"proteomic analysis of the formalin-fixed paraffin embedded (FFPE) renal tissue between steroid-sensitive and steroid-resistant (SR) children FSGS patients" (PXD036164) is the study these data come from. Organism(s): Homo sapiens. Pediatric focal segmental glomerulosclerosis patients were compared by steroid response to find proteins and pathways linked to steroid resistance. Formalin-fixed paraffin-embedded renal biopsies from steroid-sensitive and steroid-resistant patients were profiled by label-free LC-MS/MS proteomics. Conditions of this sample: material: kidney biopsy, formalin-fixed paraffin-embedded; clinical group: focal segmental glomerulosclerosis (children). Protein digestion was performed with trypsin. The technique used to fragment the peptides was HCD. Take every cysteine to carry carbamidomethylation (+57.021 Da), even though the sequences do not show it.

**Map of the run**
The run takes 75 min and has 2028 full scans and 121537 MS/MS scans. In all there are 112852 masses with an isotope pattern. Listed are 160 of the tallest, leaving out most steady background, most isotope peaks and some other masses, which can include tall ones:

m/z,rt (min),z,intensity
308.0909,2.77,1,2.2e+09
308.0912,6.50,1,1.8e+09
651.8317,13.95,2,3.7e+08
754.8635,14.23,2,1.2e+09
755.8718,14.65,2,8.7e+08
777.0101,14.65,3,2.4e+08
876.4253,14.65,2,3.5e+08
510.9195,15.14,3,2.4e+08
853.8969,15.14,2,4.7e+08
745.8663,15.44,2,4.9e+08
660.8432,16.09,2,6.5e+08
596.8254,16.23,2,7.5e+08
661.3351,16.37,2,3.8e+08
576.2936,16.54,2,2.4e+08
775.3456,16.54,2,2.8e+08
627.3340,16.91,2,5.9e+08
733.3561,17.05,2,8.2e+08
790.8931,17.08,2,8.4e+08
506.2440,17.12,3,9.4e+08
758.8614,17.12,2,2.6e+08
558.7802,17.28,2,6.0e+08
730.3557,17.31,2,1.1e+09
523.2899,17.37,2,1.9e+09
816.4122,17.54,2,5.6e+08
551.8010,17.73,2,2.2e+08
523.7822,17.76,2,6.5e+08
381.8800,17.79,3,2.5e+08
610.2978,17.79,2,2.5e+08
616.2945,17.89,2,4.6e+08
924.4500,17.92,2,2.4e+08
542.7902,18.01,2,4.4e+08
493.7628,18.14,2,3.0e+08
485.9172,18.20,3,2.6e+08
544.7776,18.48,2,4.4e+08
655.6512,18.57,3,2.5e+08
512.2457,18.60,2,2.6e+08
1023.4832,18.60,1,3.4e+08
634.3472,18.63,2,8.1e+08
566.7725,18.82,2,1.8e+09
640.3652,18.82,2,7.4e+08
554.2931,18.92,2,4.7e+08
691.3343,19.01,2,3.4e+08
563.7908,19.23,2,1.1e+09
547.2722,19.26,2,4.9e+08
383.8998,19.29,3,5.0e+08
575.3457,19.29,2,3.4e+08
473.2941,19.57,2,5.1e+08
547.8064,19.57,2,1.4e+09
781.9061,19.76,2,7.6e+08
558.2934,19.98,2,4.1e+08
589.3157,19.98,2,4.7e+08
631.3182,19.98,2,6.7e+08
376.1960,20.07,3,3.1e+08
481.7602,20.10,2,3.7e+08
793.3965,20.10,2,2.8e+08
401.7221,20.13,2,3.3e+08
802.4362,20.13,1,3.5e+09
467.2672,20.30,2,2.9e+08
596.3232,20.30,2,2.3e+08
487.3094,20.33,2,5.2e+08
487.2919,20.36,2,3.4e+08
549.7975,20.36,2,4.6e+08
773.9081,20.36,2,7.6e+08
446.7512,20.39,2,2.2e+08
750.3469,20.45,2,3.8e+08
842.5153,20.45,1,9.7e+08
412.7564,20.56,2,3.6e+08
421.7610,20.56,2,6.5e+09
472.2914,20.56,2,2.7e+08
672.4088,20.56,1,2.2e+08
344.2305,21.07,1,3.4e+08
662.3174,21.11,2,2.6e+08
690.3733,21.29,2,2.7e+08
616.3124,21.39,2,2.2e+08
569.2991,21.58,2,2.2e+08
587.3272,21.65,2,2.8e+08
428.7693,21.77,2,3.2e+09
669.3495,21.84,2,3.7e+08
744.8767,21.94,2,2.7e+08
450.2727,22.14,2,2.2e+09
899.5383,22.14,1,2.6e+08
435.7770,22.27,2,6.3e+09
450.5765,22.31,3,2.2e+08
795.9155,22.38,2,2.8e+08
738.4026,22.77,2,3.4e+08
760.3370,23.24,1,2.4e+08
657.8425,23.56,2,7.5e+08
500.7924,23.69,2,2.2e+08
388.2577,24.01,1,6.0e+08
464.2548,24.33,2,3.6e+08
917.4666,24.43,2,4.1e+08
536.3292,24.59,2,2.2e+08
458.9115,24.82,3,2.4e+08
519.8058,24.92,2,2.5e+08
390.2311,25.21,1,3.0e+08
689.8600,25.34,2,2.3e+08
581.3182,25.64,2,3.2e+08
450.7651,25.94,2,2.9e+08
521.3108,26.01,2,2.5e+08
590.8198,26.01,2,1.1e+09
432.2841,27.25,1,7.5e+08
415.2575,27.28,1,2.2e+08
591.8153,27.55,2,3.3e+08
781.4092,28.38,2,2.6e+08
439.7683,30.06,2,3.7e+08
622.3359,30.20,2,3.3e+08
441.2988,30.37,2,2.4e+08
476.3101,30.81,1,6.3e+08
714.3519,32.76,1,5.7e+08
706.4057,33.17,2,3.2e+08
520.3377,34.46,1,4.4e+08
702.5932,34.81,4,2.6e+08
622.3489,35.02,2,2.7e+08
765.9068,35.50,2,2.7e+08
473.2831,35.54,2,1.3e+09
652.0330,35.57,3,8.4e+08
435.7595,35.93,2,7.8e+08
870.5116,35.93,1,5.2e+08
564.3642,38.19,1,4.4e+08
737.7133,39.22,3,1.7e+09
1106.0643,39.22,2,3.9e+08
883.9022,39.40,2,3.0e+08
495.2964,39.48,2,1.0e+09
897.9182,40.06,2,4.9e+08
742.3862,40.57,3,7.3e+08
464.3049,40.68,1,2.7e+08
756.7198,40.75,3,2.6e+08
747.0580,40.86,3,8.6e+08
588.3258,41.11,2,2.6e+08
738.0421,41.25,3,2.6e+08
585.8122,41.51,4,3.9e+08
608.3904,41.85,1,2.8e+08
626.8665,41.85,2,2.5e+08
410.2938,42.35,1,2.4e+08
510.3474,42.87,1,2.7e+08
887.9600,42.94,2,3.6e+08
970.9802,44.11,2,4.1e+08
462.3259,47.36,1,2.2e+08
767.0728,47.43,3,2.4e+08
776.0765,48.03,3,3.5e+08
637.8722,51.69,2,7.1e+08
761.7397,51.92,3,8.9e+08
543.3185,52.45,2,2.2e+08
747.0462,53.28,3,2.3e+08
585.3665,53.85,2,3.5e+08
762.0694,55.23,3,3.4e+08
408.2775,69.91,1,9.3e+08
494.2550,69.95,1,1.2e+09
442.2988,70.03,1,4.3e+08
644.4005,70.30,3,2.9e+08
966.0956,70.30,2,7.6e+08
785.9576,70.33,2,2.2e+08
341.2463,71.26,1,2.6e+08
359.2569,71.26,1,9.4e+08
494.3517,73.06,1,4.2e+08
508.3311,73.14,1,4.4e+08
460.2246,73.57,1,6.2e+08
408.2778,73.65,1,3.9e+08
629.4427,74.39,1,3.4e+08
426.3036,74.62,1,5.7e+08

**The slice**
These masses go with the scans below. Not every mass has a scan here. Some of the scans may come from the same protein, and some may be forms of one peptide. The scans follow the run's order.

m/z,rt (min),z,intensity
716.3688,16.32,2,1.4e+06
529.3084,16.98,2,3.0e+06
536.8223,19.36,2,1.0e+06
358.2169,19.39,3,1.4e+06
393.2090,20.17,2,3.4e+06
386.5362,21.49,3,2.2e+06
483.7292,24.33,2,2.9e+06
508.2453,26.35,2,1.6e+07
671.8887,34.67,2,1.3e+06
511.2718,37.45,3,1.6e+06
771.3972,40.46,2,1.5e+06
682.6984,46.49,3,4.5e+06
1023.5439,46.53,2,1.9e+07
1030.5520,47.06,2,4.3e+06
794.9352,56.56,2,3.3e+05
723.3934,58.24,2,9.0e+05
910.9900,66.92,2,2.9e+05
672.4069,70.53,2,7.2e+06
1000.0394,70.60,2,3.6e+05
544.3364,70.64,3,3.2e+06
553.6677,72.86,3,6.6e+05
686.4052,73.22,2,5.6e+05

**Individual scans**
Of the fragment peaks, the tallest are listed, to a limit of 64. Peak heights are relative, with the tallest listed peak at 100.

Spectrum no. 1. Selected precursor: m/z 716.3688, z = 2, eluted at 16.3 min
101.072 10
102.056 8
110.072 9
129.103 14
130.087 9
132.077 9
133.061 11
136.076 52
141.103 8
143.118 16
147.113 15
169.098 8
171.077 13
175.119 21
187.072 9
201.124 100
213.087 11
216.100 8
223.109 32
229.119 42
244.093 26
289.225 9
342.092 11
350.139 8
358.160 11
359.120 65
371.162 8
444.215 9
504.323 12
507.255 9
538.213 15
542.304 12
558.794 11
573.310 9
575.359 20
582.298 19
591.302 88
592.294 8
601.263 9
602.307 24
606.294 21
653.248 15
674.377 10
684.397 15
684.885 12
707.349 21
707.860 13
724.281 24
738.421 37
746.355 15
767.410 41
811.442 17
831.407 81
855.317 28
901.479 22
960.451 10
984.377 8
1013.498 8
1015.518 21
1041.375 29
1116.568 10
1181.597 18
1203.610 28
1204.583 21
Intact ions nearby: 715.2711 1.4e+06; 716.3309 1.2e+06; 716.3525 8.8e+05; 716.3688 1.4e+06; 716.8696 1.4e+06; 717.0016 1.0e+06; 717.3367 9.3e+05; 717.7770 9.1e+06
Proposed peptides:
#1 DISTNYYASQK[+14.0157]K (90%)
Fragment annotation:
101.072 10 Q immonium
102.056 8 n/a
110.072 9 n/a
129.103 14 y1-H2O
130.087 9 y1-NH3
132.077 9 n/a
133.061 11 n/a
136.076 52 Y immonium
141.103 8 n/a
143.118 16 n/a
147.113 15 y1
169.098 8 n/a
171.077 13 n/a
175.119 21 n/a
187.072 9 n/a
201.124 100 a2
213.087 11 n/a
216.100 8 n/a
223.109 32 n/a
229.119 42 b2
244.093 26 n/a
289.225 9 y2
342.092 11 n/a
350.139 8 n/a
358.160 11 n/a
359.120 65 n/a
371.162 8 n/a
444.215 9 n/a
504.323 12 y4
507.255 9 n/a
538.213 15 n/a
542.304 12 n/a
558.794 11 y9++
573.310 9 n/a
575.359 20 y5
582.298 19 n/a
591.302 88 n/a
592.294 8 n/a
601.263 9 n/a
602.307 24 y10++
606.294 21 n/a
653.248 15 n/a
674.377 10 n/a
684.397 15 n/a
684.885 12 n/a
707.349 21 prec-H2O++
707.860 13 prec-NH3++
724.281 24 n/a
738.421 37 y6
746.355 15 n/a
767.410 41 n/a
811.442 17 n/a
831.407 81 n/a
855.317 28 n/a
901.479 22 y7
960.451 10 n/a
984.377 8 n/a
1013.498 8 n/a
1015.518 21 y8
1041.375 29 n/a
1116.568 10 y9
1181.597 18 n/a
1203.610 28 y10
1204.583 21 n/a

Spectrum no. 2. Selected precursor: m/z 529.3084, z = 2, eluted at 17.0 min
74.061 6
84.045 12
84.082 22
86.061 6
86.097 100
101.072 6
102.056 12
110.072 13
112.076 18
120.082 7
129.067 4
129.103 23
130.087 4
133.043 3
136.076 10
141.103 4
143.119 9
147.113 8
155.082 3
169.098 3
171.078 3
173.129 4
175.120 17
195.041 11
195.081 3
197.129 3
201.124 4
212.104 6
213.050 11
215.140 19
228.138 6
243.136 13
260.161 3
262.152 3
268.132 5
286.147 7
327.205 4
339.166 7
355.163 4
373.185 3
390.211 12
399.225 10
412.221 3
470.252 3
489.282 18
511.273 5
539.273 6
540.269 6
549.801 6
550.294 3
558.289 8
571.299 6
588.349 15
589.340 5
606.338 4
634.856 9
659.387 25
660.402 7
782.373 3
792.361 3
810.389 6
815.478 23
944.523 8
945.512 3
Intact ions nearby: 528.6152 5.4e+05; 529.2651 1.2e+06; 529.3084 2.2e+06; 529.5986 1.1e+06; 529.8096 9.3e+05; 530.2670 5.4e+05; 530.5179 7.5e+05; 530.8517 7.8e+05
Proposed peptides:
#1 IEK[+27.9949]AVVSQR (90%)
Fragment annotation:
74.061 6 n/a
84.045 12 E-H2O immonium
84.082 22 n/a
86.061 6 n/a
86.097 100 L/I immonium
101.072 6 Q immonium
102.056 12 E immonium
110.072 13 n/a
112.076 18 n/a
120.082 7 n/a
129.067 4 n/a
129.103 23 n/a
130.087 4 n/a
133.043 3 n/a
136.076 10 n/a
141.103 4 n/a
143.119 9 n/a
147.113 8 n/a
155.082 3 n/a
169.098 3 n/a
171.078 3 n/a
173.129 4 n/a
175.120 17 y1
195.041 11 n/a
195.081 3 n/a
197.129 3 n/a
201.124 4 n/a
212.104 6 n/a
213.050 11 n/a
215.140 19 a2
228.138 6 int K[+27.9949]A
243.136 13 b2
260.161 3 n/a
262.152 3 n/a
268.132 5 n/a
286.147 7 n/a
327.205 4 int K[+27.9949]AV
339.166 7 n/a
355.163 4 n/a
373.185 3 y3-NH3
390.211 12 y3
399.225 10 b3
412.221 3 n/a
470.252 3 n/a
489.282 18 y4
511.273 5 n/a
539.273 6 n/a
540.269 6 n/a
549.801 6 n/a
550.294 3 n/a
558.289 8 n/a
571.299 6 n/a
588.349 15 y5
589.340 5 n/a
606.338 4 n/a
634.856 9 n/a
659.387 25 y6
660.402 7 n/a
782.373 3 n/a
792.361 3 n/a
810.389 6 n/a
815.478 23 y7
944.523 8 y8
945.512 3 n/a

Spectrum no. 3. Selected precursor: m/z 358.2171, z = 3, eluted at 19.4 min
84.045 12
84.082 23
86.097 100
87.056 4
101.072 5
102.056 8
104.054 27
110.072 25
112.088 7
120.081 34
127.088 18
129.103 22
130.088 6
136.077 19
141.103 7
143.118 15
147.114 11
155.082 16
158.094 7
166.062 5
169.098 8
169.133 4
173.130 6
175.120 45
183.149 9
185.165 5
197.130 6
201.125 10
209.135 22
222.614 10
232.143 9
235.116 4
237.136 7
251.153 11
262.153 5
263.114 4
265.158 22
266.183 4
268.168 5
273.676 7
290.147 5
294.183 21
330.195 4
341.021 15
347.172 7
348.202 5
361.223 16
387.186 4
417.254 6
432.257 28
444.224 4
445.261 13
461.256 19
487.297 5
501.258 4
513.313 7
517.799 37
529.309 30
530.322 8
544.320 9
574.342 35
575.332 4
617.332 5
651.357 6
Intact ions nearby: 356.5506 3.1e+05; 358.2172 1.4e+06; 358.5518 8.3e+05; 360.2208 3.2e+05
Proposed peptides:
#1 LHPPVPAVSR (99%)
Fragment annotation:
84.045 12 n/a
84.082 23 n/a
86.097 100 L/I immonium
87.056 4 n/a
101.072 5 n/a
102.056 8 n/a
104.054 27 n/a
110.072 25 H immonium
112.088 7 R-NH3 immonium
120.081 34 n/a
127.088 18 n/a
129.103 22 n/a
130.088 6 n/a
136.077 19 n/a
141.103 7 n/a
143.118 15 n/a
147.114 11 n/a
155.082 16 n/a
158.094 7 y1-NH3
166.062 5 n/a
169.098 8 n/a
169.133 4 n/a
173.130 6 n/a
175.120 45 y1
183.149 9 n/a
185.165 5 n/a
197.130 6 n/a
201.125 10 n/a
209.135 22 n/a
222.614 10 n/a
232.143 9 n/a
235.116 4 n/a
237.136 7 n/a
251.153 11 b2
262.153 5 y2
263.114 4 n/a
265.158 22 y5++
266.183 4 n/a
268.168 5 int VPA
273.676 7 n/a
290.147 5 n/a
294.183 21 int PPV
330.195 4 b3-H2O
341.021 15 n/a
347.172 7 n/a
348.202 5 b3
361.223 16 y3
387.186 4 n/a
417.254 6 n/a
432.257 28 y4
444.224 4 n/a
445.261 13 b4
461.256 19 n/a
487.297 5 n/a
501.258 4 n/a
513.313 7 n/a
517.799 37 n/a
529.309 30 y5
530.322 8 n/a
544.320 9 b5
574.342 35 n/a
575.332 4 n/a
617.332 5 n/a
651.357 6 n/a

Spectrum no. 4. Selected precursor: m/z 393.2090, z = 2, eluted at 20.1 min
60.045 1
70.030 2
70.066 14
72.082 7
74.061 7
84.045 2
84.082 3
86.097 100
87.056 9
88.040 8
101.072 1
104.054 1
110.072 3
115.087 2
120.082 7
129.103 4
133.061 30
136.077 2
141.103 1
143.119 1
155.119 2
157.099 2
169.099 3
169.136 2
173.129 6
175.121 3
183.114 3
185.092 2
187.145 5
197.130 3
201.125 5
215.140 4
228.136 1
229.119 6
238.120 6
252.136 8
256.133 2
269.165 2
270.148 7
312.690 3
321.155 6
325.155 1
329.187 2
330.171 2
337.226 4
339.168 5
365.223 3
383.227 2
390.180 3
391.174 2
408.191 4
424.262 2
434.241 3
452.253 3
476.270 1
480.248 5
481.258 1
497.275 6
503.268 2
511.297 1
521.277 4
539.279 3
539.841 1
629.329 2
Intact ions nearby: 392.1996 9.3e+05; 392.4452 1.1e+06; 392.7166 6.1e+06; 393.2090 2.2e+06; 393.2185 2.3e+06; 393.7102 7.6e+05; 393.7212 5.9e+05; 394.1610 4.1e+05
Proposed peptides:
#1 DITPDPK (35%)
#2 anything else (65%)
Fragment annotation:
60.045 1 n/a
70.030 2 n/a
70.066 14 P immonium
72.082 7 n/a
74.061 7 T immonium
84.045 2 n/a
84.082 3 K-NH3 immonium
86.097 100 L/I immonium
87.056 9 n/a
88.040 8 a1
101.072 1 n/a
104.054 1 n/a
110.072 3 n/a
115.087 2 n/a
120.082 7 n/a
129.103 4 y1-H2O
133.061 30 n/a
136.077 2 n/a
141.103 1 n/a
143.119 1 n/a
155.119 2 n/a
157.099 2 n/a
169.099 3 n/a
169.136 2 n/a
173.129 6 n/a
175.121 3 n/a
183.114 3 n/a
185.092 2 n/a
187.145 5 int IT-CO
197.130 3 int IT-H2O
201.125 5 a2
215.140 4 int IT
228.136 1 n/a
229.119 6 b2
238.120 6 n/a
252.136 8 n/a
256.133 2 n/a
269.165 2 n/a
270.148 7 y5-H2O++
312.690 3 n/a
321.155 6 n/a
325.155 1 n/a
329.187 2 n/a
330.171 2 b3
337.226 4 n/a
339.168 5 n/a
365.223 3 n/a
383.227 2 n/a
390.180 3 n/a
391.174 2 n/a
408.191 4 n/a
424.262 2 n/a
434.241 3 n/a
452.253 3 n/a
476.270 1 n/a
480.248 5 n/a
481.258 1 n/a
497.275 6 n/a
503.268 2 n/a
511.297 1 n/a
521.277 4 n/a
539.279 3 y5-H2O
539.841 1 n/a
629.329 2 n/a

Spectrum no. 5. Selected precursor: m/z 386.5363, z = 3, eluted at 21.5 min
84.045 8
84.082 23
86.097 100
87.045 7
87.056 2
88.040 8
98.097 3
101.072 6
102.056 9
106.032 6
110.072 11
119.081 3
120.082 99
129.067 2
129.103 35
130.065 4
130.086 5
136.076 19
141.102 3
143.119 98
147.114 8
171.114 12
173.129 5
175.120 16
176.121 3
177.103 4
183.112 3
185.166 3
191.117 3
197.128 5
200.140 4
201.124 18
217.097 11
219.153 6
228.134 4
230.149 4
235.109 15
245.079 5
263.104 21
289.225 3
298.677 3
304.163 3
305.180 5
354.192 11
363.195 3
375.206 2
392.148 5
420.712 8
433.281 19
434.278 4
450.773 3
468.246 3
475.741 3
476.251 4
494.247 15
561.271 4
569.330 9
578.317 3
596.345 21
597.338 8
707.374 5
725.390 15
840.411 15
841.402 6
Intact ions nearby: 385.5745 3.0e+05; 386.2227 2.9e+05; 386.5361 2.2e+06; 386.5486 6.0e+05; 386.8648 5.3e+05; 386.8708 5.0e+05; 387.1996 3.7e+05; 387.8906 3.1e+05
Proposed peptides:
#1 GLFDEYGSK[+14.0157]K (90%)
Fragment annotation:
84.045 8 E-H2O immonium
84.082 23 K-NH3 immonium
86.097 100 L/I immonium
87.045 7 n/a
87.056 2 n/a
88.040 8 D immonium
98.097 3 n/a
101.072 6 n/a
102.056 9 E immonium
106.032 6 n/a
110.072 11 n/a
119.081 3 n/a
120.082 99 F immonium
129.067 2 n/a
129.103 35 y1-H2O
130.065 4 n/a
130.086 5 y1-NH3
136.076 19 Y immonium
141.102 3 n/a
143.119 98 a2
147.114 8 y1
171.114 12 b2
173.129 5 n/a
175.120 16 n/a
176.121 3 n/a
177.103 4 n/a
183.112 3 n/a
185.166 3 n/a
191.117 3 n/a
197.128 5 n/a
200.140 4 n/a
201.124 18 n/a
217.097 11 n/a
219.153 6 n/a
228.134 4 n/a
230.149 4 n/a
235.109 15 int FD-CO
245.079 5 int DE
263.104 21 int FD
289.225 3 y2
298.677 3 y5++
304.163 3 n/a
305.180 5 n/a
354.192 11 y6-H2O++
363.195 3 y6++
375.206 2 n/a
392.148 5 int FDE
420.712 8 y7++
433.281 19 y4
434.278 4 n/a
450.773 3 n/a
468.246 3 n/a
475.741 3 n/a
476.251 4 n/a
494.247 15 y8++
561.271 4 n/a
569.330 9 n/a
578.317 3 n/a
596.345 21 y5
597.338 8 n/a
707.374 5 y6-H2O
725.390 15 y6
840.411 15 y7
841.402 6 n/a

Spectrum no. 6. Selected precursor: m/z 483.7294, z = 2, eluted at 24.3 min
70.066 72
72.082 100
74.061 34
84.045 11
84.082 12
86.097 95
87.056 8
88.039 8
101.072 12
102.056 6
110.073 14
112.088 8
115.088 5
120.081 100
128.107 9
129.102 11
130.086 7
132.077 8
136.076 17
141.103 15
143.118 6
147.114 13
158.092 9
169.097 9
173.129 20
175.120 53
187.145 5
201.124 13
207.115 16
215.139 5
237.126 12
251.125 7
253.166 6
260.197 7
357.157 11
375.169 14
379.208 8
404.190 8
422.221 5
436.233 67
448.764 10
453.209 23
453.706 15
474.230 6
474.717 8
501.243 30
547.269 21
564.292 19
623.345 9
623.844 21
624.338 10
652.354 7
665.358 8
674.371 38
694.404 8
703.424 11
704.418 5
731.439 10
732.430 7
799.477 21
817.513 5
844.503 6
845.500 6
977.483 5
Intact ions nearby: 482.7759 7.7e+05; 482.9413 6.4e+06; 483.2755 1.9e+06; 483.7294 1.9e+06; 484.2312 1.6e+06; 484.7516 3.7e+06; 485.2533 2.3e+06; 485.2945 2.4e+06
Proposed peptides:
#1 [-17.0265]-QGSFQGGFR (65%)
#2 anything else (35%)
Fragment annotation:
70.066 72 n/a
72.082 100 n/a
74.061 34 n/a
84.045 11 a1
84.082 12 n/a
86.097 95 n/a
87.056 8 n/a
88.039 8 n/a
101.072 12 Q immonium
102.056 6 n/a
110.073 14 n/a
112.088 8 R-NH3 immonium
115.088 5 n/a
120.081 100 F immonium
128.107 9 n/a
129.102 11 n/a
130.086 7 n/a
132.077 8 n/a
136.076 17 n/a
141.103 15 n/a
143.118 6 n/a
147.114 13 n/a
158.092 9 y1-NH3
169.097 9 n/a
173.129 20 n/a
175.120 53 y1
187.145 5 n/a
201.124 13 n/a
207.115 16 n/a
215.139 5 n/a
237.126 12 n/a
251.125 7 n/a
253.166 6 n/a
260.197 7 n/a
357.157 11 n/a
375.169 14 n/a
379.208 8 y3
404.190 8 n/a
422.221 5 n/a
436.233 67 y4
448.764 10 n/a
453.209 23 n/a
453.706 15 n/a
474.230 6 n/a
474.717 8 prec-H2O++
501.243 30 n/a
547.269 21 y5-NH3
564.292 19 y5
623.345 9 n/a
623.844 21 n/a
624.338 10 n/a
652.354 7 n/a
665.358 8 n/a
674.371 38 n/a
694.404 8 n/a
703.424 11 n/a
704.418 5 n/a
731.439 10 n/a
732.430 7 n/a
799.477 21 n/a
817.513 5 n/a
844.503 6 n/a
845.500 6 n/a
977.483 5 n/a

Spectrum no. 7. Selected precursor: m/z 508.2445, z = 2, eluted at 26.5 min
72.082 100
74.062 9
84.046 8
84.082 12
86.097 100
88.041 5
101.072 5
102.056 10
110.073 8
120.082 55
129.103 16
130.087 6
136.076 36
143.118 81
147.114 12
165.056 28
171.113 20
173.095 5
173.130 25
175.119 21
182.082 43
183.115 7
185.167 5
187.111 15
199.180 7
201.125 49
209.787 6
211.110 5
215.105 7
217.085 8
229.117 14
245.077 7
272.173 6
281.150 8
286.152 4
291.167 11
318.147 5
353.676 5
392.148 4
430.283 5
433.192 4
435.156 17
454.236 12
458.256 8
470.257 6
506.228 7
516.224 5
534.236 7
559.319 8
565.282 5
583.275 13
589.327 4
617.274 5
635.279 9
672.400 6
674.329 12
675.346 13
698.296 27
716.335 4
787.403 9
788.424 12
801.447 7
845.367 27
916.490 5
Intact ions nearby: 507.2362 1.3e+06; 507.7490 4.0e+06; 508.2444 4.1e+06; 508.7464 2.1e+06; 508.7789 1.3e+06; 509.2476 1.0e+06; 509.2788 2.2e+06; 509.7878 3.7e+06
Compared with scan 5, the neutral mass is about 142.11 Da lighter. The peaks in common include scan 5's b2 and y1. Moved by the same mass: scan 5's y4 to 291.167 (y3 here), y5 to 454.236 (y4 here), y6 to 583.275 (y5 here), y7 to 698.296 (y6 here).
Proposed peptides:
#1 GLFDEYGSK (99%)
Fragment annotation:
72.082 100 n/a
74.062 9 n/a
84.046 8 E-H2O immonium
84.082 12 K-NH3 immonium
86.097 100 L/I immonium
88.041 5 D immonium
101.072 5 n/a
102.056 10 E immonium
110.073 8 n/a
120.082 55 F immonium
129.103 16 y1-H2O
130.087 6 y1-NH3
136.076 36 Y immonium
143.118 81 a2
147.114 12 y1
165.056 28 n/a
171.113 20 b2
173.095 5 n/a
173.130 25 n/a
175.119 21 n/a
182.082 43 n/a
183.115 7 n/a
185.167 5 n/a
187.111 15 n/a
199.180 7 n/a
201.125 49 n/a
209.787 6 n/a
211.110 5 n/a
215.105 7 n/a
217.085 8 n/a
229.117 14 n/a
245.077 7 n/a
272.173 6 n/a
281.150 8 n/a
286.152 4 n/a
291.167 11 y3
318.147 5 n/a
353.676 5 n/a
392.148 4 int FDE
430.283 5 n/a
433.192 4 n/a
435.156 17 n/a
454.236 12 y4
458.256 8 n/a
470.257 6 n/a
506.228 7 n/a
516.224 5 n/a
534.236 7 n/a
559.319 8 n/a
565.282 5 n/a
583.275 13 y5
589.327 4 n/a
617.274 5 n/a
635.279 9 n/a
672.400 6 n/a
674.329 12 n/a
675.346 13 n/a
698.296 27 y6
716.335 4 n/a
787.403 9 n/a
788.424 12 n/a
801.447 7 n/a
845.367 27 y7
916.490 5 n/a

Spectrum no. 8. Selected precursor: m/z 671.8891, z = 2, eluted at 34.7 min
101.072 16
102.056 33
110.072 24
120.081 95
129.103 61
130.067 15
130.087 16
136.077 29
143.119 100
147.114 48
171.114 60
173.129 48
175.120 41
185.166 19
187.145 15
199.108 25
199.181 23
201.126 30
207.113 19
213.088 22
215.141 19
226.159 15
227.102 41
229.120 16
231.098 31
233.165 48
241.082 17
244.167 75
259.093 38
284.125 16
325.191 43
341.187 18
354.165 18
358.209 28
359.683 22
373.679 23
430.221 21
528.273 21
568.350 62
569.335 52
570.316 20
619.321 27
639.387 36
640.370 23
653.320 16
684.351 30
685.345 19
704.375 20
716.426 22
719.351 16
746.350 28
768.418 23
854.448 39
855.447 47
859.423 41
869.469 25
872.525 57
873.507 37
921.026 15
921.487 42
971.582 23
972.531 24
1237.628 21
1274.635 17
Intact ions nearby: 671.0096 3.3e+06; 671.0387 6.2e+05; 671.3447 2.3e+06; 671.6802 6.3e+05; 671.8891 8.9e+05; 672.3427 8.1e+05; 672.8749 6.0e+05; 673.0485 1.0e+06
Proposed peptides:
#1 EELVK[+27.9949]NLGTIAK (90%)
Fragment annotation:
101.072 16 n/a
102.056 33 a1
110.072 24 n/a
120.081 95 n/a
129.103 61 y1-H2O
130.067 15 n/a
130.087 16 y1-NH3
136.077 29 n/a
143.119 100 n/a
147.114 48 y1
171.114 60 n/a
173.129 48 n/a
175.120 41 n/a
185.166 19 n/a
187.145 15 n/a
199.108 25 n/a
199.181 23 n/a
201.126 30 y2-NH3
207.113 19 n/a
213.088 22 n/a
215.141 19 n/a
226.159 15 n/a
227.102 41 n/a
229.120 16 n/a
231.098 31 a2
233.165 48 n/a
241.082 17 b2-H2O
244.167 75 n/a
259.093 38 b2
284.125 16 n/a
325.191 43 n/a
341.187 18 n/a
354.165 18 b3-H2O
358.209 28 n/a
359.683 22 n/a
373.679 23 n/a
430.221 21 n/a
528.273 21 n/a
568.350 62 n/a
569.335 52 n/a
570.316 20 n/a
619.321 27 n/a
639.387 36 n/a
640.370 23 n/a
653.320 16 n/a
684.351 30 n/a
685.345 19 n/a
704.375 20 n/a
716.426 22 y7
719.351 16 n/a
746.350 28 n/a
768.418 23 n/a
854.448 39 b7
855.447 47 n/a
859.423 41 n/a
869.469 25 n/a
872.525 57 y8
873.507 37 n/a
921.026 15 n/a
921.487 42 n/a
971.582 23 y9
972.531 24 n/a
1237.628 21 n/a
1274.635 17 n/a

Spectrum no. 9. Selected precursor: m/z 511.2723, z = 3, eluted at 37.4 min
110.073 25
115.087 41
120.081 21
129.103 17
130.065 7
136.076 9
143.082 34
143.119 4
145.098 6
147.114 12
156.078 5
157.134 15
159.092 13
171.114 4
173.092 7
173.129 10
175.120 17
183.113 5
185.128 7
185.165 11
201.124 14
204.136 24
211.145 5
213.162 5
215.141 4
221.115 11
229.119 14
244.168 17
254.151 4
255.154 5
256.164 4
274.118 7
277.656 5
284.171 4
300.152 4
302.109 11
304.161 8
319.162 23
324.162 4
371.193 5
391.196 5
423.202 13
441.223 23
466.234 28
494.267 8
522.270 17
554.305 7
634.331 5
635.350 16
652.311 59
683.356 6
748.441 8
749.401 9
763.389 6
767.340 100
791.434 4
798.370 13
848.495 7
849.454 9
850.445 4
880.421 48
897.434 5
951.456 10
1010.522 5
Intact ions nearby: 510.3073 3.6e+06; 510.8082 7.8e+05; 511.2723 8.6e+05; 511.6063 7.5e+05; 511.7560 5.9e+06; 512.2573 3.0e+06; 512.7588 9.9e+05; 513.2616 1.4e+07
Proposed peptides:
#1 [+27.9949]-GISHVIVDEIHER (65%)
#2 GIS[+27.9949]HVIVDEIHER (15%)
#3 anything else (20%)
Same sequence; the site is what is uncertain.
Fragment annotation, taking the likeliest candidate:
110.073 25 H immonium
115.087 41 n/a
120.081 21 n/a
129.103 17 n/a
130.065 7 n/a
136.076 9 n/a
143.082 34 n/a
143.119 4 n/a
145.098 6 n/a
147.114 12 n/a
156.078 5 n/a
157.134 15 n/a
159.092 13 n/a
171.114 4 a2
173.092 7 n/a
173.129 10 n/a
175.120 17 y1
183.113 5 n/a
185.128 7 n/a
185.165 11 n/a
201.124 14 n/a
204.136 24 n/a
211.145 5 n/a
213.162 5 n/a
215.141 4 n/a
221.115 11 y3++
229.119 14 n/a
244.168 17 n/a
254.151 4 n/a
255.154 5 n/a
256.164 4 n/a
274.118 7 n/a
277.656 5 y4++
284.171 4 n/a
300.152 4 n/a
302.109 11 n/a
304.161 8 y2
319.162 23 n/a
324.162 4 n/a
371.193 5 n/a
391.196 5 n/a
423.202 13 b4
441.223 23 y3
466.234 28 n/a
494.267 8 n/a
522.270 17 b5
554.305 7 y4
634.331 5 n/a
635.350 16 b6
652.311 59 n/a
683.356 6 y5
748.441 8 n/a
749.401 9 n/a
763.389 6 n/a
767.340 100 n/a
791.434 4 n/a
798.370 13 y6
848.495 7 n/a
849.454 9 b8
850.445 4 n/a
880.421 48 y7-NH3
897.434 5 y7
951.456 10 n/a
1010.522 5 y8

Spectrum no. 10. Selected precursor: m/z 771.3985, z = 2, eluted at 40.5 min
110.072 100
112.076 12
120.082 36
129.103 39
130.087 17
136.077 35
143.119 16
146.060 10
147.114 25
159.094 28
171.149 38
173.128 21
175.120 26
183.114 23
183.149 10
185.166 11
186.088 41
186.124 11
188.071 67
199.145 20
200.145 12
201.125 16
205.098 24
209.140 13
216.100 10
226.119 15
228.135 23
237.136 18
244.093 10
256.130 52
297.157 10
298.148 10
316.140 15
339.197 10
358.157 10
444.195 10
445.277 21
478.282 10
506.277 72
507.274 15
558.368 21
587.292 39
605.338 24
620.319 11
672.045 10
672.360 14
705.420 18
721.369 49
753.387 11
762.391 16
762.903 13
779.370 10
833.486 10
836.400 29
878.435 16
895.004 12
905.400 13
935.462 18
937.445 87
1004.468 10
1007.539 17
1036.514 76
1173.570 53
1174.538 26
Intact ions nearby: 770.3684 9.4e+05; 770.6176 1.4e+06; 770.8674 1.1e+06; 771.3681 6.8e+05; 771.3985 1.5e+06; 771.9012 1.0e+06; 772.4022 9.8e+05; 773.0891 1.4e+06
Proposed peptides:
#1 [+27.9949]-NLLHVTDTGVGMTR (75%)
#2 anything else (25%)
Fragment annotation:
110.072 100 H immonium
112.076 12 n/a
120.082 36 n/a
129.103 39 n/a
130.087 17 n/a
136.077 35 n/a
143.119 16 n/a
146.060 10 n/a
147.114 25 n/a
159.094 28 n/a
171.149 38 n/a
173.128 21 int VT-CO
175.120 26 y1
183.114 23 int VT-H2O
183.149 10 n/a
185.166 11 n/a
186.088 41 n/a
186.124 11 n/a
188.071 67 n/a
199.145 20 n/a
200.145 12 n/a
201.125 16 int VT
205.098 24 n/a
209.140 13 int HV-CO
216.100 10 n/a
226.119 15 n/a
228.135 23 a2
237.136 18 int HV
244.093 10 n/a
256.130 52 b2
297.157 10 n/a
298.148 10 n/a
316.140 15 n/a
339.197 10 n/a
358.157 10 n/a
444.195 10 n/a
445.277 21 n/a
478.282 10 a4
506.277 72 b4
507.274 15 n/a
558.368 21 n/a
587.292 39 y11++
605.338 24 b5
620.319 11 y6
672.045 10 n/a
672.360 14 n/a
705.420 18 n/a
721.369 49 y7
753.387 11 n/a
762.391 16 prec-H2O++
762.903 13 n/a
779.370 10 n/a
833.486 10 n/a
836.400 29 y8
878.435 16 n/a
895.004 12 n/a
905.400 13 n/a
935.462 18 n/a
937.445 87 y9
1004.468 10 n/a
1007.539 17 n/a
1036.514 76 y10
1173.570 53 y11
1174.538 26 n/a

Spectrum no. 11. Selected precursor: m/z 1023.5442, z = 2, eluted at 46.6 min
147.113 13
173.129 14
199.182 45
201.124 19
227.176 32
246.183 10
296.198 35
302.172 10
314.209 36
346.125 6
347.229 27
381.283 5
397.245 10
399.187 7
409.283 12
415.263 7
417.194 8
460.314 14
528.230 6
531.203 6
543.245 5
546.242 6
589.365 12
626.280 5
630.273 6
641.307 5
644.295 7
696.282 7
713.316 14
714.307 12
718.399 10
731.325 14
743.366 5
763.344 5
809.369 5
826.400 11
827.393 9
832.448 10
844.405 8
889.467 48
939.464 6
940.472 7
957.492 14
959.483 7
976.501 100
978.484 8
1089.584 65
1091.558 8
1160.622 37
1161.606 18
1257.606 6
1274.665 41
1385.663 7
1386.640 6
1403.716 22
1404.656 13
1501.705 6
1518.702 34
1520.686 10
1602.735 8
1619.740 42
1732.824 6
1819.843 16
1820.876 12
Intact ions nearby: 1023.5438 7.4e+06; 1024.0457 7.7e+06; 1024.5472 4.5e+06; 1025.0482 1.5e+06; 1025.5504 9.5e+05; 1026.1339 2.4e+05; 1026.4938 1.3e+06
Proposed peptides:
#1 LISLTDENALSGNEELTVK (99%)
Fragment annotation:
147.113 13 y1
173.129 14 int IS-CO
199.182 45 a2
201.124 19 int IS
227.176 32 b2
246.183 10 y2
296.198 35 b3-H2O
302.172 10 int SLT
314.209 36 b3
346.125 6 int TDE
347.229 27 y3
381.283 5 n/a
397.245 10 n/a
399.187 7 n/a
409.283 12 b4-H2O
415.263 7 n/a
417.194 8 n/a
460.314 14 y4
528.230 6 n/a
531.203 6 n/a
543.245 5 n/a
546.242 6 n/a
589.365 12 y5
626.280 5 n/a
630.273 6 n/a
641.307 5 n/a
644.295 7 n/a
696.282 7 n/a
713.316 14 n/a
714.307 12 n/a
718.399 10 y6
731.325 14 n/a
743.366 5 n/a
763.344 5 n/a
809.369 5 n/a
826.400 11 n/a
827.393 9 n/a
832.448 10 y7
844.405 8 n/a
889.467 48 y8
939.464 6 n/a
940.472 7 b9-NH3
957.492 14 b9
959.483 7 y9-NH3
976.501 100 y9
978.484 8 n/a
1089.584 65 y10
1091.558 8 n/a
1160.622 37 y11
1161.606 18 n/a
1257.606 6 n/a
1274.665 41 y12
1385.663 7 n/a
1386.640 6 n/a
1403.716 22 y13
1404.656 13 n/a
1501.705 6 y14-NH3
1518.702 34 n/a
1520.686 10 n/a
1602.735 8 n/a
1619.740 42 n/a
1732.824 6 n/a
1819.843 16 n/a
1820.876 12 n/a

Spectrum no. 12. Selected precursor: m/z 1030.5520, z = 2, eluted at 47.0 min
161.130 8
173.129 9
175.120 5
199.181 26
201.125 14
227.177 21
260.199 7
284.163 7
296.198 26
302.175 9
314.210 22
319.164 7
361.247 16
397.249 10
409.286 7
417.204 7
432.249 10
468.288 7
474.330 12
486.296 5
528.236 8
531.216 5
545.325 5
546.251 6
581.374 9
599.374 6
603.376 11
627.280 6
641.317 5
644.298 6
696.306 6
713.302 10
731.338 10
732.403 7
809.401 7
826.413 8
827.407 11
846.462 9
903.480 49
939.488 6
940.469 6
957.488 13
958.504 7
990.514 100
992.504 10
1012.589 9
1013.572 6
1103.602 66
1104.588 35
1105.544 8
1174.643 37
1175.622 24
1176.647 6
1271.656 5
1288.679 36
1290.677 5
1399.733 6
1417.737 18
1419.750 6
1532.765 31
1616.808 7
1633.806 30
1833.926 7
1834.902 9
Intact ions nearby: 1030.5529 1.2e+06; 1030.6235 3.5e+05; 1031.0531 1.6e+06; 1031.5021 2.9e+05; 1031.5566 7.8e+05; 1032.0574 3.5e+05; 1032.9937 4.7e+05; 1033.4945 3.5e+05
Proposed peptides: unknown

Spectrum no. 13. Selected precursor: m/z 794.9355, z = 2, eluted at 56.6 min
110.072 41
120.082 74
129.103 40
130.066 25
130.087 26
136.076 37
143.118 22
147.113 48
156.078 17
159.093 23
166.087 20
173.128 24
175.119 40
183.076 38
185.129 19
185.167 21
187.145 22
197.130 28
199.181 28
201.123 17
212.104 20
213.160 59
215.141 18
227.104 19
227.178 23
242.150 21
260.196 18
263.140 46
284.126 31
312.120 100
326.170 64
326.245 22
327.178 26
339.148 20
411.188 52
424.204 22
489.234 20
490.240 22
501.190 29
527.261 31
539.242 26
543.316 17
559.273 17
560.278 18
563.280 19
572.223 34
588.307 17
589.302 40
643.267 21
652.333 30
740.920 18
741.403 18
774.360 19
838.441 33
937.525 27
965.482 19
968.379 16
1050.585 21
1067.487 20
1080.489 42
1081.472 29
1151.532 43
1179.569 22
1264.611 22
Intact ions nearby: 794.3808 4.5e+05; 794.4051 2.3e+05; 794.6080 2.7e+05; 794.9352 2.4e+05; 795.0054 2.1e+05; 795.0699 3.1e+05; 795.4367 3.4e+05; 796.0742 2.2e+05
Proposed peptides:
#1 [+27.9949]-GPEVQLVAHSPWLK (90%)
Fragment annotation:
110.072 41 H immonium
120.082 74 n/a
129.103 40 y1-H2O
130.066 25 n/a
130.087 26 y1-NH3
136.076 37 n/a
143.118 22 n/a
147.113 48 y1
156.078 17 n/a
159.093 23 W immonium
166.087 20 n/a
173.128 24 n/a
175.119 40 n/a
183.076 38 b2
185.129 19 n/a
185.167 21 n/a
187.145 22 n/a
197.130 28 n/a
199.181 28 n/a
201.123 17 n/a
212.104 20 n/a
213.160 59 n/a
215.141 18 n/a
227.104 19 n/a
227.178 23 n/a
242.150 21 n/a
260.196 18 y2
263.140 46 n/a
284.126 31 a3
312.120 100 b3
326.170 64 int PEV
326.245 22 n/a
327.178 26 n/a
339.148 20 n/a
411.188 52 b4
424.204 22 n/a
489.234 20 n/a
490.240 22 n/a
501.190 29 n/a
527.261 31 n/a
539.242 26 b5
543.316 17 n/a
559.273 17 n/a
560.278 18 n/a
563.280 19 n/a
572.223 34 n/a
588.307 17 n/a
589.302 40 n/a
643.267 21 n/a
652.333 30 b6
740.920 18 n/a
741.403 18 n/a
774.360 19 n/a
838.441 33 n/a
937.525 27 y8
965.482 19 n/a
968.379 16 n/a
1050.585 21 n/a
1067.487 20 n/a
1080.489 42 n/a
1081.472 29 n/a
1151.532 43 n/a
1179.569 22 n/a
1264.611 22 n/a

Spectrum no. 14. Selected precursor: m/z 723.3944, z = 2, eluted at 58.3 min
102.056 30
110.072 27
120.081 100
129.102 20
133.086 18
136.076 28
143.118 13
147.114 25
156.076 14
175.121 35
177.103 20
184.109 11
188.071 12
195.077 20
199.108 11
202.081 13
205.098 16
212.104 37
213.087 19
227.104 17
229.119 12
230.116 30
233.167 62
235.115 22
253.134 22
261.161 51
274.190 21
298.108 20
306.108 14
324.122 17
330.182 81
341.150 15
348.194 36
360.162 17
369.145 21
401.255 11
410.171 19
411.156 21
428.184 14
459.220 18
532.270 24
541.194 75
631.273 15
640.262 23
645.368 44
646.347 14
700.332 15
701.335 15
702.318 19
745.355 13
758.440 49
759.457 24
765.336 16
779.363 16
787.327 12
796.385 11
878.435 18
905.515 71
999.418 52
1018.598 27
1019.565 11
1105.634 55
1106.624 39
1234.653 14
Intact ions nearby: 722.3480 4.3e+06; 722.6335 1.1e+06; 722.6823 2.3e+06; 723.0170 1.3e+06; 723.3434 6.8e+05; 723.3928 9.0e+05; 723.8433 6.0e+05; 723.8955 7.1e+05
Proposed peptides:
#1 NPESLFLLEEVR (99%)
Fragment annotation:
102.056 30 E immonium
110.072 27 n/a
120.081 100 F immonium
129.102 20 n/a
133.086 18 n/a
136.076 28 n/a
143.118 13 n/a
147.114 25 n/a
156.076 14 n/a
175.121 35 y1
177.103 20 n/a
184.109 11 a2
188.071 12 n/a
195.077 20 b2-NH3
199.108 11 n/a
202.081 13 n/a
205.098 16 n/a
212.104 37 b2
213.087 19 n/a
227.104 17 n/a
229.119 12 n/a
230.116 30 n/a
233.167 62 n/a
235.115 22 n/a
253.134 22 n/a
261.161 51 n/a
274.190 21 y2
298.108 20 n/a
306.108 14 n/a
324.122 17 b3-NH3
330.182 81 int SLF-H2O
341.150 15 b3
348.194 36 int SLF
360.162 17 n/a
369.145 21 n/a
401.255 11 n/a
410.171 19 b4-H2O
411.156 21 b4-NH3
428.184 14 b4
459.220 18 n/a
532.270 24 y4
541.194 75 n/a
631.273 15 n/a
640.262 23 n/a
645.368 44 y5
646.347 14 n/a
700.332 15 n/a
701.335 15 n/a
702.318 19 n/a
745.355 13 n/a
758.440 49 y6
759.457 24 n/a
765.336 16 n/a
779.363 16 n/a
787.327 12 n/a
796.385 11 n/a
878.435 18 n/a
905.515 71 y7
999.418 52 n/a
1018.598 27 y8
1019.565 11 n/a
1105.634 55 y9
1106.624 39 n/a
1234.653 14 y10

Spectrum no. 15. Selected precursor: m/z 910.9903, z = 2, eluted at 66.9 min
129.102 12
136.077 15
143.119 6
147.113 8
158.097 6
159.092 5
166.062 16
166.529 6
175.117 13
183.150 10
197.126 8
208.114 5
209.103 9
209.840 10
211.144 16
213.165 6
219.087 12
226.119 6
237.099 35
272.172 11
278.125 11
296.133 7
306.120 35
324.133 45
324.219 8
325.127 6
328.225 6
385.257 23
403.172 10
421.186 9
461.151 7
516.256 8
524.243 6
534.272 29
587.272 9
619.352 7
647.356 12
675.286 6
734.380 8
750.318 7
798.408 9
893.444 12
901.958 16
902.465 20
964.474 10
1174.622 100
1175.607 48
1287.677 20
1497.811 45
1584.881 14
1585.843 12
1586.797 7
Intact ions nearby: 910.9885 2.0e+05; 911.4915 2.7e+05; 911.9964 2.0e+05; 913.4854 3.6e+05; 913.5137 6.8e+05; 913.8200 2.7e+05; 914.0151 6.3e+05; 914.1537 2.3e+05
Proposed peptides:
#1 [+27.9949]-HASPILPITEFSDIPR (90%)
Fragment annotation:
129.102 12 n/a
136.077 15 n/a
143.119 6 n/a
147.113 8 n/a
158.097 6 n/a
159.092 5 n/a
166.062 16 b1
166.529 6 n/a
175.117 13 y1
183.150 10 int PI-CO
197.126 8 n/a
208.114 5 n/a
209.103 9 a2
209.840 10 n/a
211.144 16 int PI
213.165 6 n/a
219.087 12 b2-H2O
226.119 6 n/a
237.099 35 b2
272.172 11 y2
278.125 11 n/a
296.133 7 a3
306.120 35 b3-H2O
324.133 45 b3
324.219 8 n/a
325.127 6 n/a
328.225 6 n/a
385.257 23 y3
403.172 10 b4-H2O
421.186 9 b4
461.151 7 n/a
516.256 8 b5-H2O
524.243 6 n/a
534.272 29 b5
587.272 9 n/a
619.352 7 n/a
647.356 12 b6
675.286 6 n/a
734.380 8 y6
750.318 7 n/a
798.408 9 n/a
893.444 12 n/a
901.958 16 prec-H2O++
902.465 20 prec-NH3++
964.474 10 y8
1174.622 100 y10
1175.607 48 n/a
1287.677 20 y11
1497.811 45 y13
1584.881 14 y14
1585.843 12 n/a
1586.797 7 n/a

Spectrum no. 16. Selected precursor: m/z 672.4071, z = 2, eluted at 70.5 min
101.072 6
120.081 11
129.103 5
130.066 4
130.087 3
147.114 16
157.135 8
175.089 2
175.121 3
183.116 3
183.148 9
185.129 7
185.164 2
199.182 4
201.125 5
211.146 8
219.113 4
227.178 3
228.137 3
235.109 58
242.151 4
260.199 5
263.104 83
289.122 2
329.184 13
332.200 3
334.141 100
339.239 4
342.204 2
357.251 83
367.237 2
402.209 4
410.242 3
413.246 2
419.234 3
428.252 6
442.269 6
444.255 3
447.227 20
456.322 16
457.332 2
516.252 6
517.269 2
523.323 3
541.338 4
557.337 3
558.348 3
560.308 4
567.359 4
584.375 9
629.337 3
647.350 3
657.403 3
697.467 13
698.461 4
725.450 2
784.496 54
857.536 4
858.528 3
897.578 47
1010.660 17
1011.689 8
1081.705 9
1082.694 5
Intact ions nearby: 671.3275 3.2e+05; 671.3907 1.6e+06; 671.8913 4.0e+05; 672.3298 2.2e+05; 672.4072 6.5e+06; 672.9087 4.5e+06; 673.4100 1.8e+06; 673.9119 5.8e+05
Proposed peptides:
#1 DFALLSLQVPLK (99%)
Fragment annotation:
101.072 6 Q immonium
120.081 11 F immonium
129.103 5 y1-H2O
130.066 4 n/a
130.087 3 y1-NH3
147.114 16 y1
157.135 8 int AL-CO
175.089 2 n/a
175.121 3 n/a
183.116 3 n/a
183.148 9 int PL-CO
185.129 7 int AL
185.164 2 n/a
199.182 4 int LL-CO
201.125 5 int LS
211.146 8 int PL
219.113 4 int FA
227.178 3 int LL
228.137 3 int QV
235.109 58 a2
242.151 4 int LQ
260.199 5 y2
263.104 83 b2
289.122 2 n/a
329.184 13 int SLQ
332.200 3 int FAL
334.141 100 b3
339.239 4 y3-H2O
342.204 2 n/a
357.251 83 y3
367.237 2 n/a
402.209 4 n/a
410.242 3 n/a
413.246 2 n/a
419.234 3 a4
428.252 6 int SLQV
442.269 6 int LSLQ
444.255 3 n/a
447.227 20 b4
456.322 16 y4
457.332 2 n/a
516.252 6 n/a
517.269 2 n/a
523.323 3 n/a
541.338 4 n/a
557.337 3 n/a
558.348 3 n/a
560.308 4 b5
567.359 4 y5-NH3
584.375 9 y5
629.337 3 b6-H2O
647.350 3 b6
657.403 3 n/a
697.467 13 y6
698.461 4 n/a
725.450 2 n/a
784.496 54 y7
857.536 4 n/a
858.528 3 n/a
897.578 47 y8
1010.660 17 y9
1011.689 8 n/a
1081.705 9 y10
1082.694 5 n/a

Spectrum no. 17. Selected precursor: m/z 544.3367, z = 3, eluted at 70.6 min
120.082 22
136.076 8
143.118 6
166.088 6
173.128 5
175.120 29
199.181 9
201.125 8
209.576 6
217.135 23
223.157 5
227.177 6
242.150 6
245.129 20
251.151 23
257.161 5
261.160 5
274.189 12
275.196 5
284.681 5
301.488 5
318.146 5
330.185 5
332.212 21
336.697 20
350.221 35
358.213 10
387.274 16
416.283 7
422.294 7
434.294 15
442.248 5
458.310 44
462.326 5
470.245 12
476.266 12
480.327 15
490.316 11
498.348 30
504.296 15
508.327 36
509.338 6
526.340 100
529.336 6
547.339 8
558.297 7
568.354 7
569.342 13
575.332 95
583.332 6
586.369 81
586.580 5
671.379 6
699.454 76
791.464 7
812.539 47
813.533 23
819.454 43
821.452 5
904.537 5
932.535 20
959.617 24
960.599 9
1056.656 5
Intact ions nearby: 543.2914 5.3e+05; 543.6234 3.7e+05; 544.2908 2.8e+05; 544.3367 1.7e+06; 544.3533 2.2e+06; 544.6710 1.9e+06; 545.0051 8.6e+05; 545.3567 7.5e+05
Proposed peptides:
#1 HLVPGAPFLLQALVR (99%)
Fragment annotation:
120.082 22 F immonium
136.076 8 n/a
143.118 6 n/a
166.088 6 n/a
173.128 5 n/a
175.120 29 y1
199.181 9 int LL-CO
201.125 8 n/a
209.576 6 n/a
217.135 23 int PF-CO
223.157 5 a2
227.177 6 int LL
242.150 6 int LQ
245.129 20 int PF
251.151 23 b2
257.161 5 y2-NH3
261.160 5 int FL
274.189 12 y2
275.196 5 n/a
284.681 5 n/a
301.488 5 n/a
318.146 5 n/a
330.185 5 n/a
332.212 21 b3-H2O
336.697 20 b7++
350.221 35 b3
358.213 10 int PFL
387.274 16 y3
416.283 7 n/a
422.294 7 n/a
434.294 15 n/a
442.248 5 n/a
458.310 44 y4
462.326 5 n/a
470.245 12 int PGAPF
476.266 12 n/a
480.327 15 n/a
490.316 11 n/a
498.348 30 n/a
504.296 15 b5
508.327 36 n/a
509.338 6 n/a
526.340 100 n/a
529.336 6 n/a
547.339 8 a6
558.297 7 n/a
568.354 7 n/a
569.342 13 y5-NH3
575.332 95 b6
583.332 6 n/a
586.369 81 y5
586.580 5 n/a
671.379 6 n/a
699.454 76 y6
791.464 7 a8
812.539 47 y7
813.533 23 n/a
819.454 43 b8
821.452 5 n/a
904.537 5 n/a
932.535 20 b9
959.617 24 y8
960.599 9 n/a
1056.656 5 y9

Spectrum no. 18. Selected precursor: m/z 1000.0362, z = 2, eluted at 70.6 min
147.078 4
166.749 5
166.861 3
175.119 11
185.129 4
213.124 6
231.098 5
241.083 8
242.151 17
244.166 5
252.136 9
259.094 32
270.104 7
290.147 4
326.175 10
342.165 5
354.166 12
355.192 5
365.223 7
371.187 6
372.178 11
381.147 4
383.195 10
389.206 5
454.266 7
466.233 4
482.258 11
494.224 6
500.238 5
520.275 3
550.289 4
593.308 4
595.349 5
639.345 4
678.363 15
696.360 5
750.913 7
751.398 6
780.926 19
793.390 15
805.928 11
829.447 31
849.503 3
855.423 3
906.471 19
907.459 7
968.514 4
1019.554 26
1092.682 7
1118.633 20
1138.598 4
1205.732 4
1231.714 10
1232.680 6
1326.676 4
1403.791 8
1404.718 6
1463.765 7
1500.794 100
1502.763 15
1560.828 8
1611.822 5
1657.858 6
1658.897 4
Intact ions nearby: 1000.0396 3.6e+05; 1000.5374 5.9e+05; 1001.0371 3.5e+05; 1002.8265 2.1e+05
Proposed peptides:
#1 [+27.9949]-AIEPPPLDAVIEAEHTLR (35%)
#2 anything else (65%)
Fragment annotation:
147.078 4 n/a
166.749 5 n/a
166.861 3 n/a
175.119 11 y1
185.129 4 a2
213.124 6 b2
231.098 5 n/a
241.083 8 n/a
242.151 17 n/a
244.166 5 n/a
252.136 9 n/a
259.094 32 n/a
270.104 7 n/a
290.147 4 n/a
326.175 10 n/a
342.165 5 b3
354.166 12 n/a
355.192 5 n/a
365.223 7 n/a
371.187 6 n/a
372.178 11 n/a
381.147 4 n/a
383.195 10 n/a
389.206 5 n/a
454.266 7 n/a
466.233 4 n/a
482.258 11 n/a
494.224 6 n/a
500.238 5 n/a
520.275 3 n/a
550.289 4 n/a
593.308 4 n/a
595.349 5 n/a
639.345 4 n/a
678.363 15 n/a
696.360 5 n/a
750.913 7 n/a
751.398 6 n/a
780.926 19 y14++
793.390 15 n/a
805.928 11 n/a
829.447 31 y15++
849.503 3 n/a
855.423 3 y7
906.471 19 n/a
907.459 7 n/a
968.514 4 y8
1019.554 26 n/a
1092.682 7 n/a
1118.633 20 n/a
1138.598 4 n/a
1205.732 4 n/a
1231.714 10 n/a
1232.680 6 n/a
1326.676 4 b13-H2O
1403.791 8 n/a
1404.718 6 n/a
1463.765 7 y13
1500.794 100 n/a
1502.763 15 n/a
1560.828 8 y14
1611.822 5 n/a
1657.858 6 n/a
1658.897 4 n/a

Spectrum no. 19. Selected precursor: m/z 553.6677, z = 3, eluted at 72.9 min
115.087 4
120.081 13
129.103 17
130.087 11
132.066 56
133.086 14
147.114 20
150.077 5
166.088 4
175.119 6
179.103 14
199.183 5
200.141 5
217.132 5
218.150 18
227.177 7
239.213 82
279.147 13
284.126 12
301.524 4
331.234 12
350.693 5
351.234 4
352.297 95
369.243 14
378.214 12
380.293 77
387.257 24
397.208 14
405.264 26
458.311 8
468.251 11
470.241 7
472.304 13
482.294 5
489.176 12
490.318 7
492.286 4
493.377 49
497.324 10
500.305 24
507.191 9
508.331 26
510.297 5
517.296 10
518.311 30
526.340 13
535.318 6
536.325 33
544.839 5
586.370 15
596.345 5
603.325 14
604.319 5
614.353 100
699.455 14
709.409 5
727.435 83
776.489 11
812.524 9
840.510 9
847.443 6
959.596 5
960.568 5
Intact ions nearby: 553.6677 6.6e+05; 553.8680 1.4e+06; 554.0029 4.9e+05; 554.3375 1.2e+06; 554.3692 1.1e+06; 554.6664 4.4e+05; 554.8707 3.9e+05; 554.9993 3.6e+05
Proposed peptides:
#1 [+27.9949]-HLVPGAPFLLQALVR (40%)
#2 anything else (60%)
Fragment annotation:
115.087 4 n/a
120.081 13 F immonium
129.103 17 n/a
130.087 11 n/a
132.066 56 n/a
133.086 14 n/a
147.114 20 n/a
150.077 5 n/a
166.088 4 n/a
175.119 6 y1
179.103 14 n/a
199.183 5 n/a
200.141 5 n/a
217.132 5 n/a
218.150 18 n/a
227.177 7 n/a
239.213 82 n/a
279.147 13 b2
284.126 12 n/a
301.524 4 n/a
331.234 12 n/a
350.693 5 b7++
351.234 4 n/a
352.297 95 n/a
369.243 14 n/a
378.214 12 b3
380.293 77 n/a
387.257 24 n/a
397.208 14 n/a
405.264 26 n/a
458.311 8 y4
468.251 11 n/a
470.241 7 n/a
472.304 13 n/a
482.294 5 n/a
489.176 12 n/a
490.318 7 n/a
492.286 4 n/a
493.377 49 n/a
497.324 10 n/a
500.305 24 n/a
507.191 9 n/a
508.331 26 n/a
510.297 5 n/a
517.296 10 n/a
518.311 30 n/a
526.340 13 n/a
535.318 6 n/a
536.325 33 n/a
544.839 5 n/a
586.370 15 y5
596.345 5 n/a
603.325 14 b6
604.319 5 n/a
614.353 100 n/a
699.455 14 y6
709.409 5 n/a
727.435 83 n/a
776.489 11 n/a
812.524 9 y7
840.510 9 n/a
847.443 6 b8
959.596 5 y8
960.568 5 n/a

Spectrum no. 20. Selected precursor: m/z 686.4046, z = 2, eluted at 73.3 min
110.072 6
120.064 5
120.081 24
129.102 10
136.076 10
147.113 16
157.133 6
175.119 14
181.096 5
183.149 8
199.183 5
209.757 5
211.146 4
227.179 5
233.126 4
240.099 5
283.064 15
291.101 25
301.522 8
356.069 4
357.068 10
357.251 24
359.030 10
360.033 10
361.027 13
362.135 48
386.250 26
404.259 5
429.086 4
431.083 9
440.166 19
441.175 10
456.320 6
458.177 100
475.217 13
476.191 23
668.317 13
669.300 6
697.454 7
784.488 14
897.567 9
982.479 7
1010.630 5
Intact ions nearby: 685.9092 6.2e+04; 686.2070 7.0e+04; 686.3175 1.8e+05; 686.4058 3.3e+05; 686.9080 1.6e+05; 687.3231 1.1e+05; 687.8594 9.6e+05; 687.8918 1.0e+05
Relative to scan 16, the neutral mass is about 27.99 Da heavier. Recurring here: scan 16's y1, y3, y4, y6, y7 and y8. Moved by the same mass: scan 16's b2 to 291.101, b3 to 362.135, b4 to 475.217.
Proposed peptides:
#1 [+27.9949]-DFALLSLQVPLK (85%)
#2 anything else (15%)
Fragment annotation:
110.072 6 n/a
120.064 5 n/a
120.081 24 F immonium
129.102 10 y1-H2O
136.076 10 n/a
147.113 16 y1
157.133 6 n/a
175.119 14 n/a
181.096 5 n/a
183.149 8 n/a
199.183 5 n/a
209.757 5 n/a
211.146 4 n/a
227.179 5 n/a
233.126 4 n/a
240.099 5 n/a
283.064 15 n/a
291.101 25 b2
301.522 8 n/a
356.069 4 n/a
357.068 10 n/a
357.251 24 y3
359.030 10 n/a
360.033 10 n/a
361.027 13 n/a
362.135 48 b3
386.250 26 n/a
404.259 5 n/a
429.086 4 n/a
431.083 9 n/a
440.166 19 n/a
441.175 10 n/a
456.320 6 y4
458.177 100 n/a
475.217 13 b4
476.191 23 n/a
668.317 13 n/a
669.300 6 n/a
697.454 7 y6
784.488 14 y7
897.567 9 y8
982.479 7 n/a
1010.630 5 n/a

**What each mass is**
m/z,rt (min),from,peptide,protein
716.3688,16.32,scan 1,DISTNYYASQK[+14.0157]K,HSP90B1
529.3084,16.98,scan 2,IEK[+27.9949]AVVSQR,HSP90B1
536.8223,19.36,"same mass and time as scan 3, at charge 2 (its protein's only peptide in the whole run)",LHPPVPAVSR,CYP4F3 (rests on one peptide)
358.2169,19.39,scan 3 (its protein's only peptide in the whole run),LHPPVPAVSR,CYP4F3 (rests on one peptide)
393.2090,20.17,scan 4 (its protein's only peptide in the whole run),DITPDPK (only a guess),"ATP10A, if the peptide is right (rests on one peptide)"
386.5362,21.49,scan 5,GLFDEYGSK[+14.0157]K,HSP90B1 (or a close relative)
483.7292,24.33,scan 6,[-17.0265]-QGSFQGGFR (uncertain),"C4A (or a close relative), if the peptide is right"
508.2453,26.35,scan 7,GLFDEYGSK,HSP90B1 (or a close relative)
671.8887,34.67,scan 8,EELVK[+27.9949]NLGTIAK,HSP90B1
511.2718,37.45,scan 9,[+27.9949]-GISHVIVDEIHER (uncertain),"DHX9, if the peptide is right"
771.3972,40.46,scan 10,[+27.9949]-NLLHVTDTGVGMTR (uncertain),"HSP90B1, if the peptide is right"
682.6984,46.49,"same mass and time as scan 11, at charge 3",LISLTDENALSGNEELTVK,HSP90B1
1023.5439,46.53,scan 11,LISLTDENALSGNEELTVK,HSP90B1
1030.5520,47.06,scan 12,no label,-
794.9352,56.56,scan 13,[+27.9949]-GPEVQLVAHSPWLK,C4A (or a close relative)
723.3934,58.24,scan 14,NPESLFLLEEVR,MYO1F
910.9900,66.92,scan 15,[+27.9949]-HASPILPITEFSDIPR,TMPO
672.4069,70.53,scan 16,DFALLSLQVPLK,C4A (or a close relative)
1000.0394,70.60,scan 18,[+27.9949]-AIEPPPLDAVIEAEHTLR (only a guess),"DHX9, if the peptide is right"
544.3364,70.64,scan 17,HLVPGAPFLLQALVR,C4A (or a close relative)
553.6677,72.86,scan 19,[+27.9949]-HLVPGAPFLLQALVR (only a guess),"C4A (or a close relative), if the peptide is right"
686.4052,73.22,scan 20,[+27.9949]-DFALLSLQVPLK,C4A (or a close relative)

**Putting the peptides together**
- Scans 1, 2, 5, 7, 8 and 11: 6 peptides of Endoplasmin (HSP90B1, P14625). These scans cover residues 117-135, 157-168, 396-405, 631-639 and 672-683 of its 803 residues. 2 of the peptides could also come from a close relative. Scan 10 may belong here too.
- Scans 13, 16, 17 and 20: 3 peptides of Complement C4-A (C4A, P0C0L4). These scans cover residues 81-92, 105-118 and 377-391 of its 1744 residues. Each could also come from a close relative. Scans 6 and 19 may belong here too.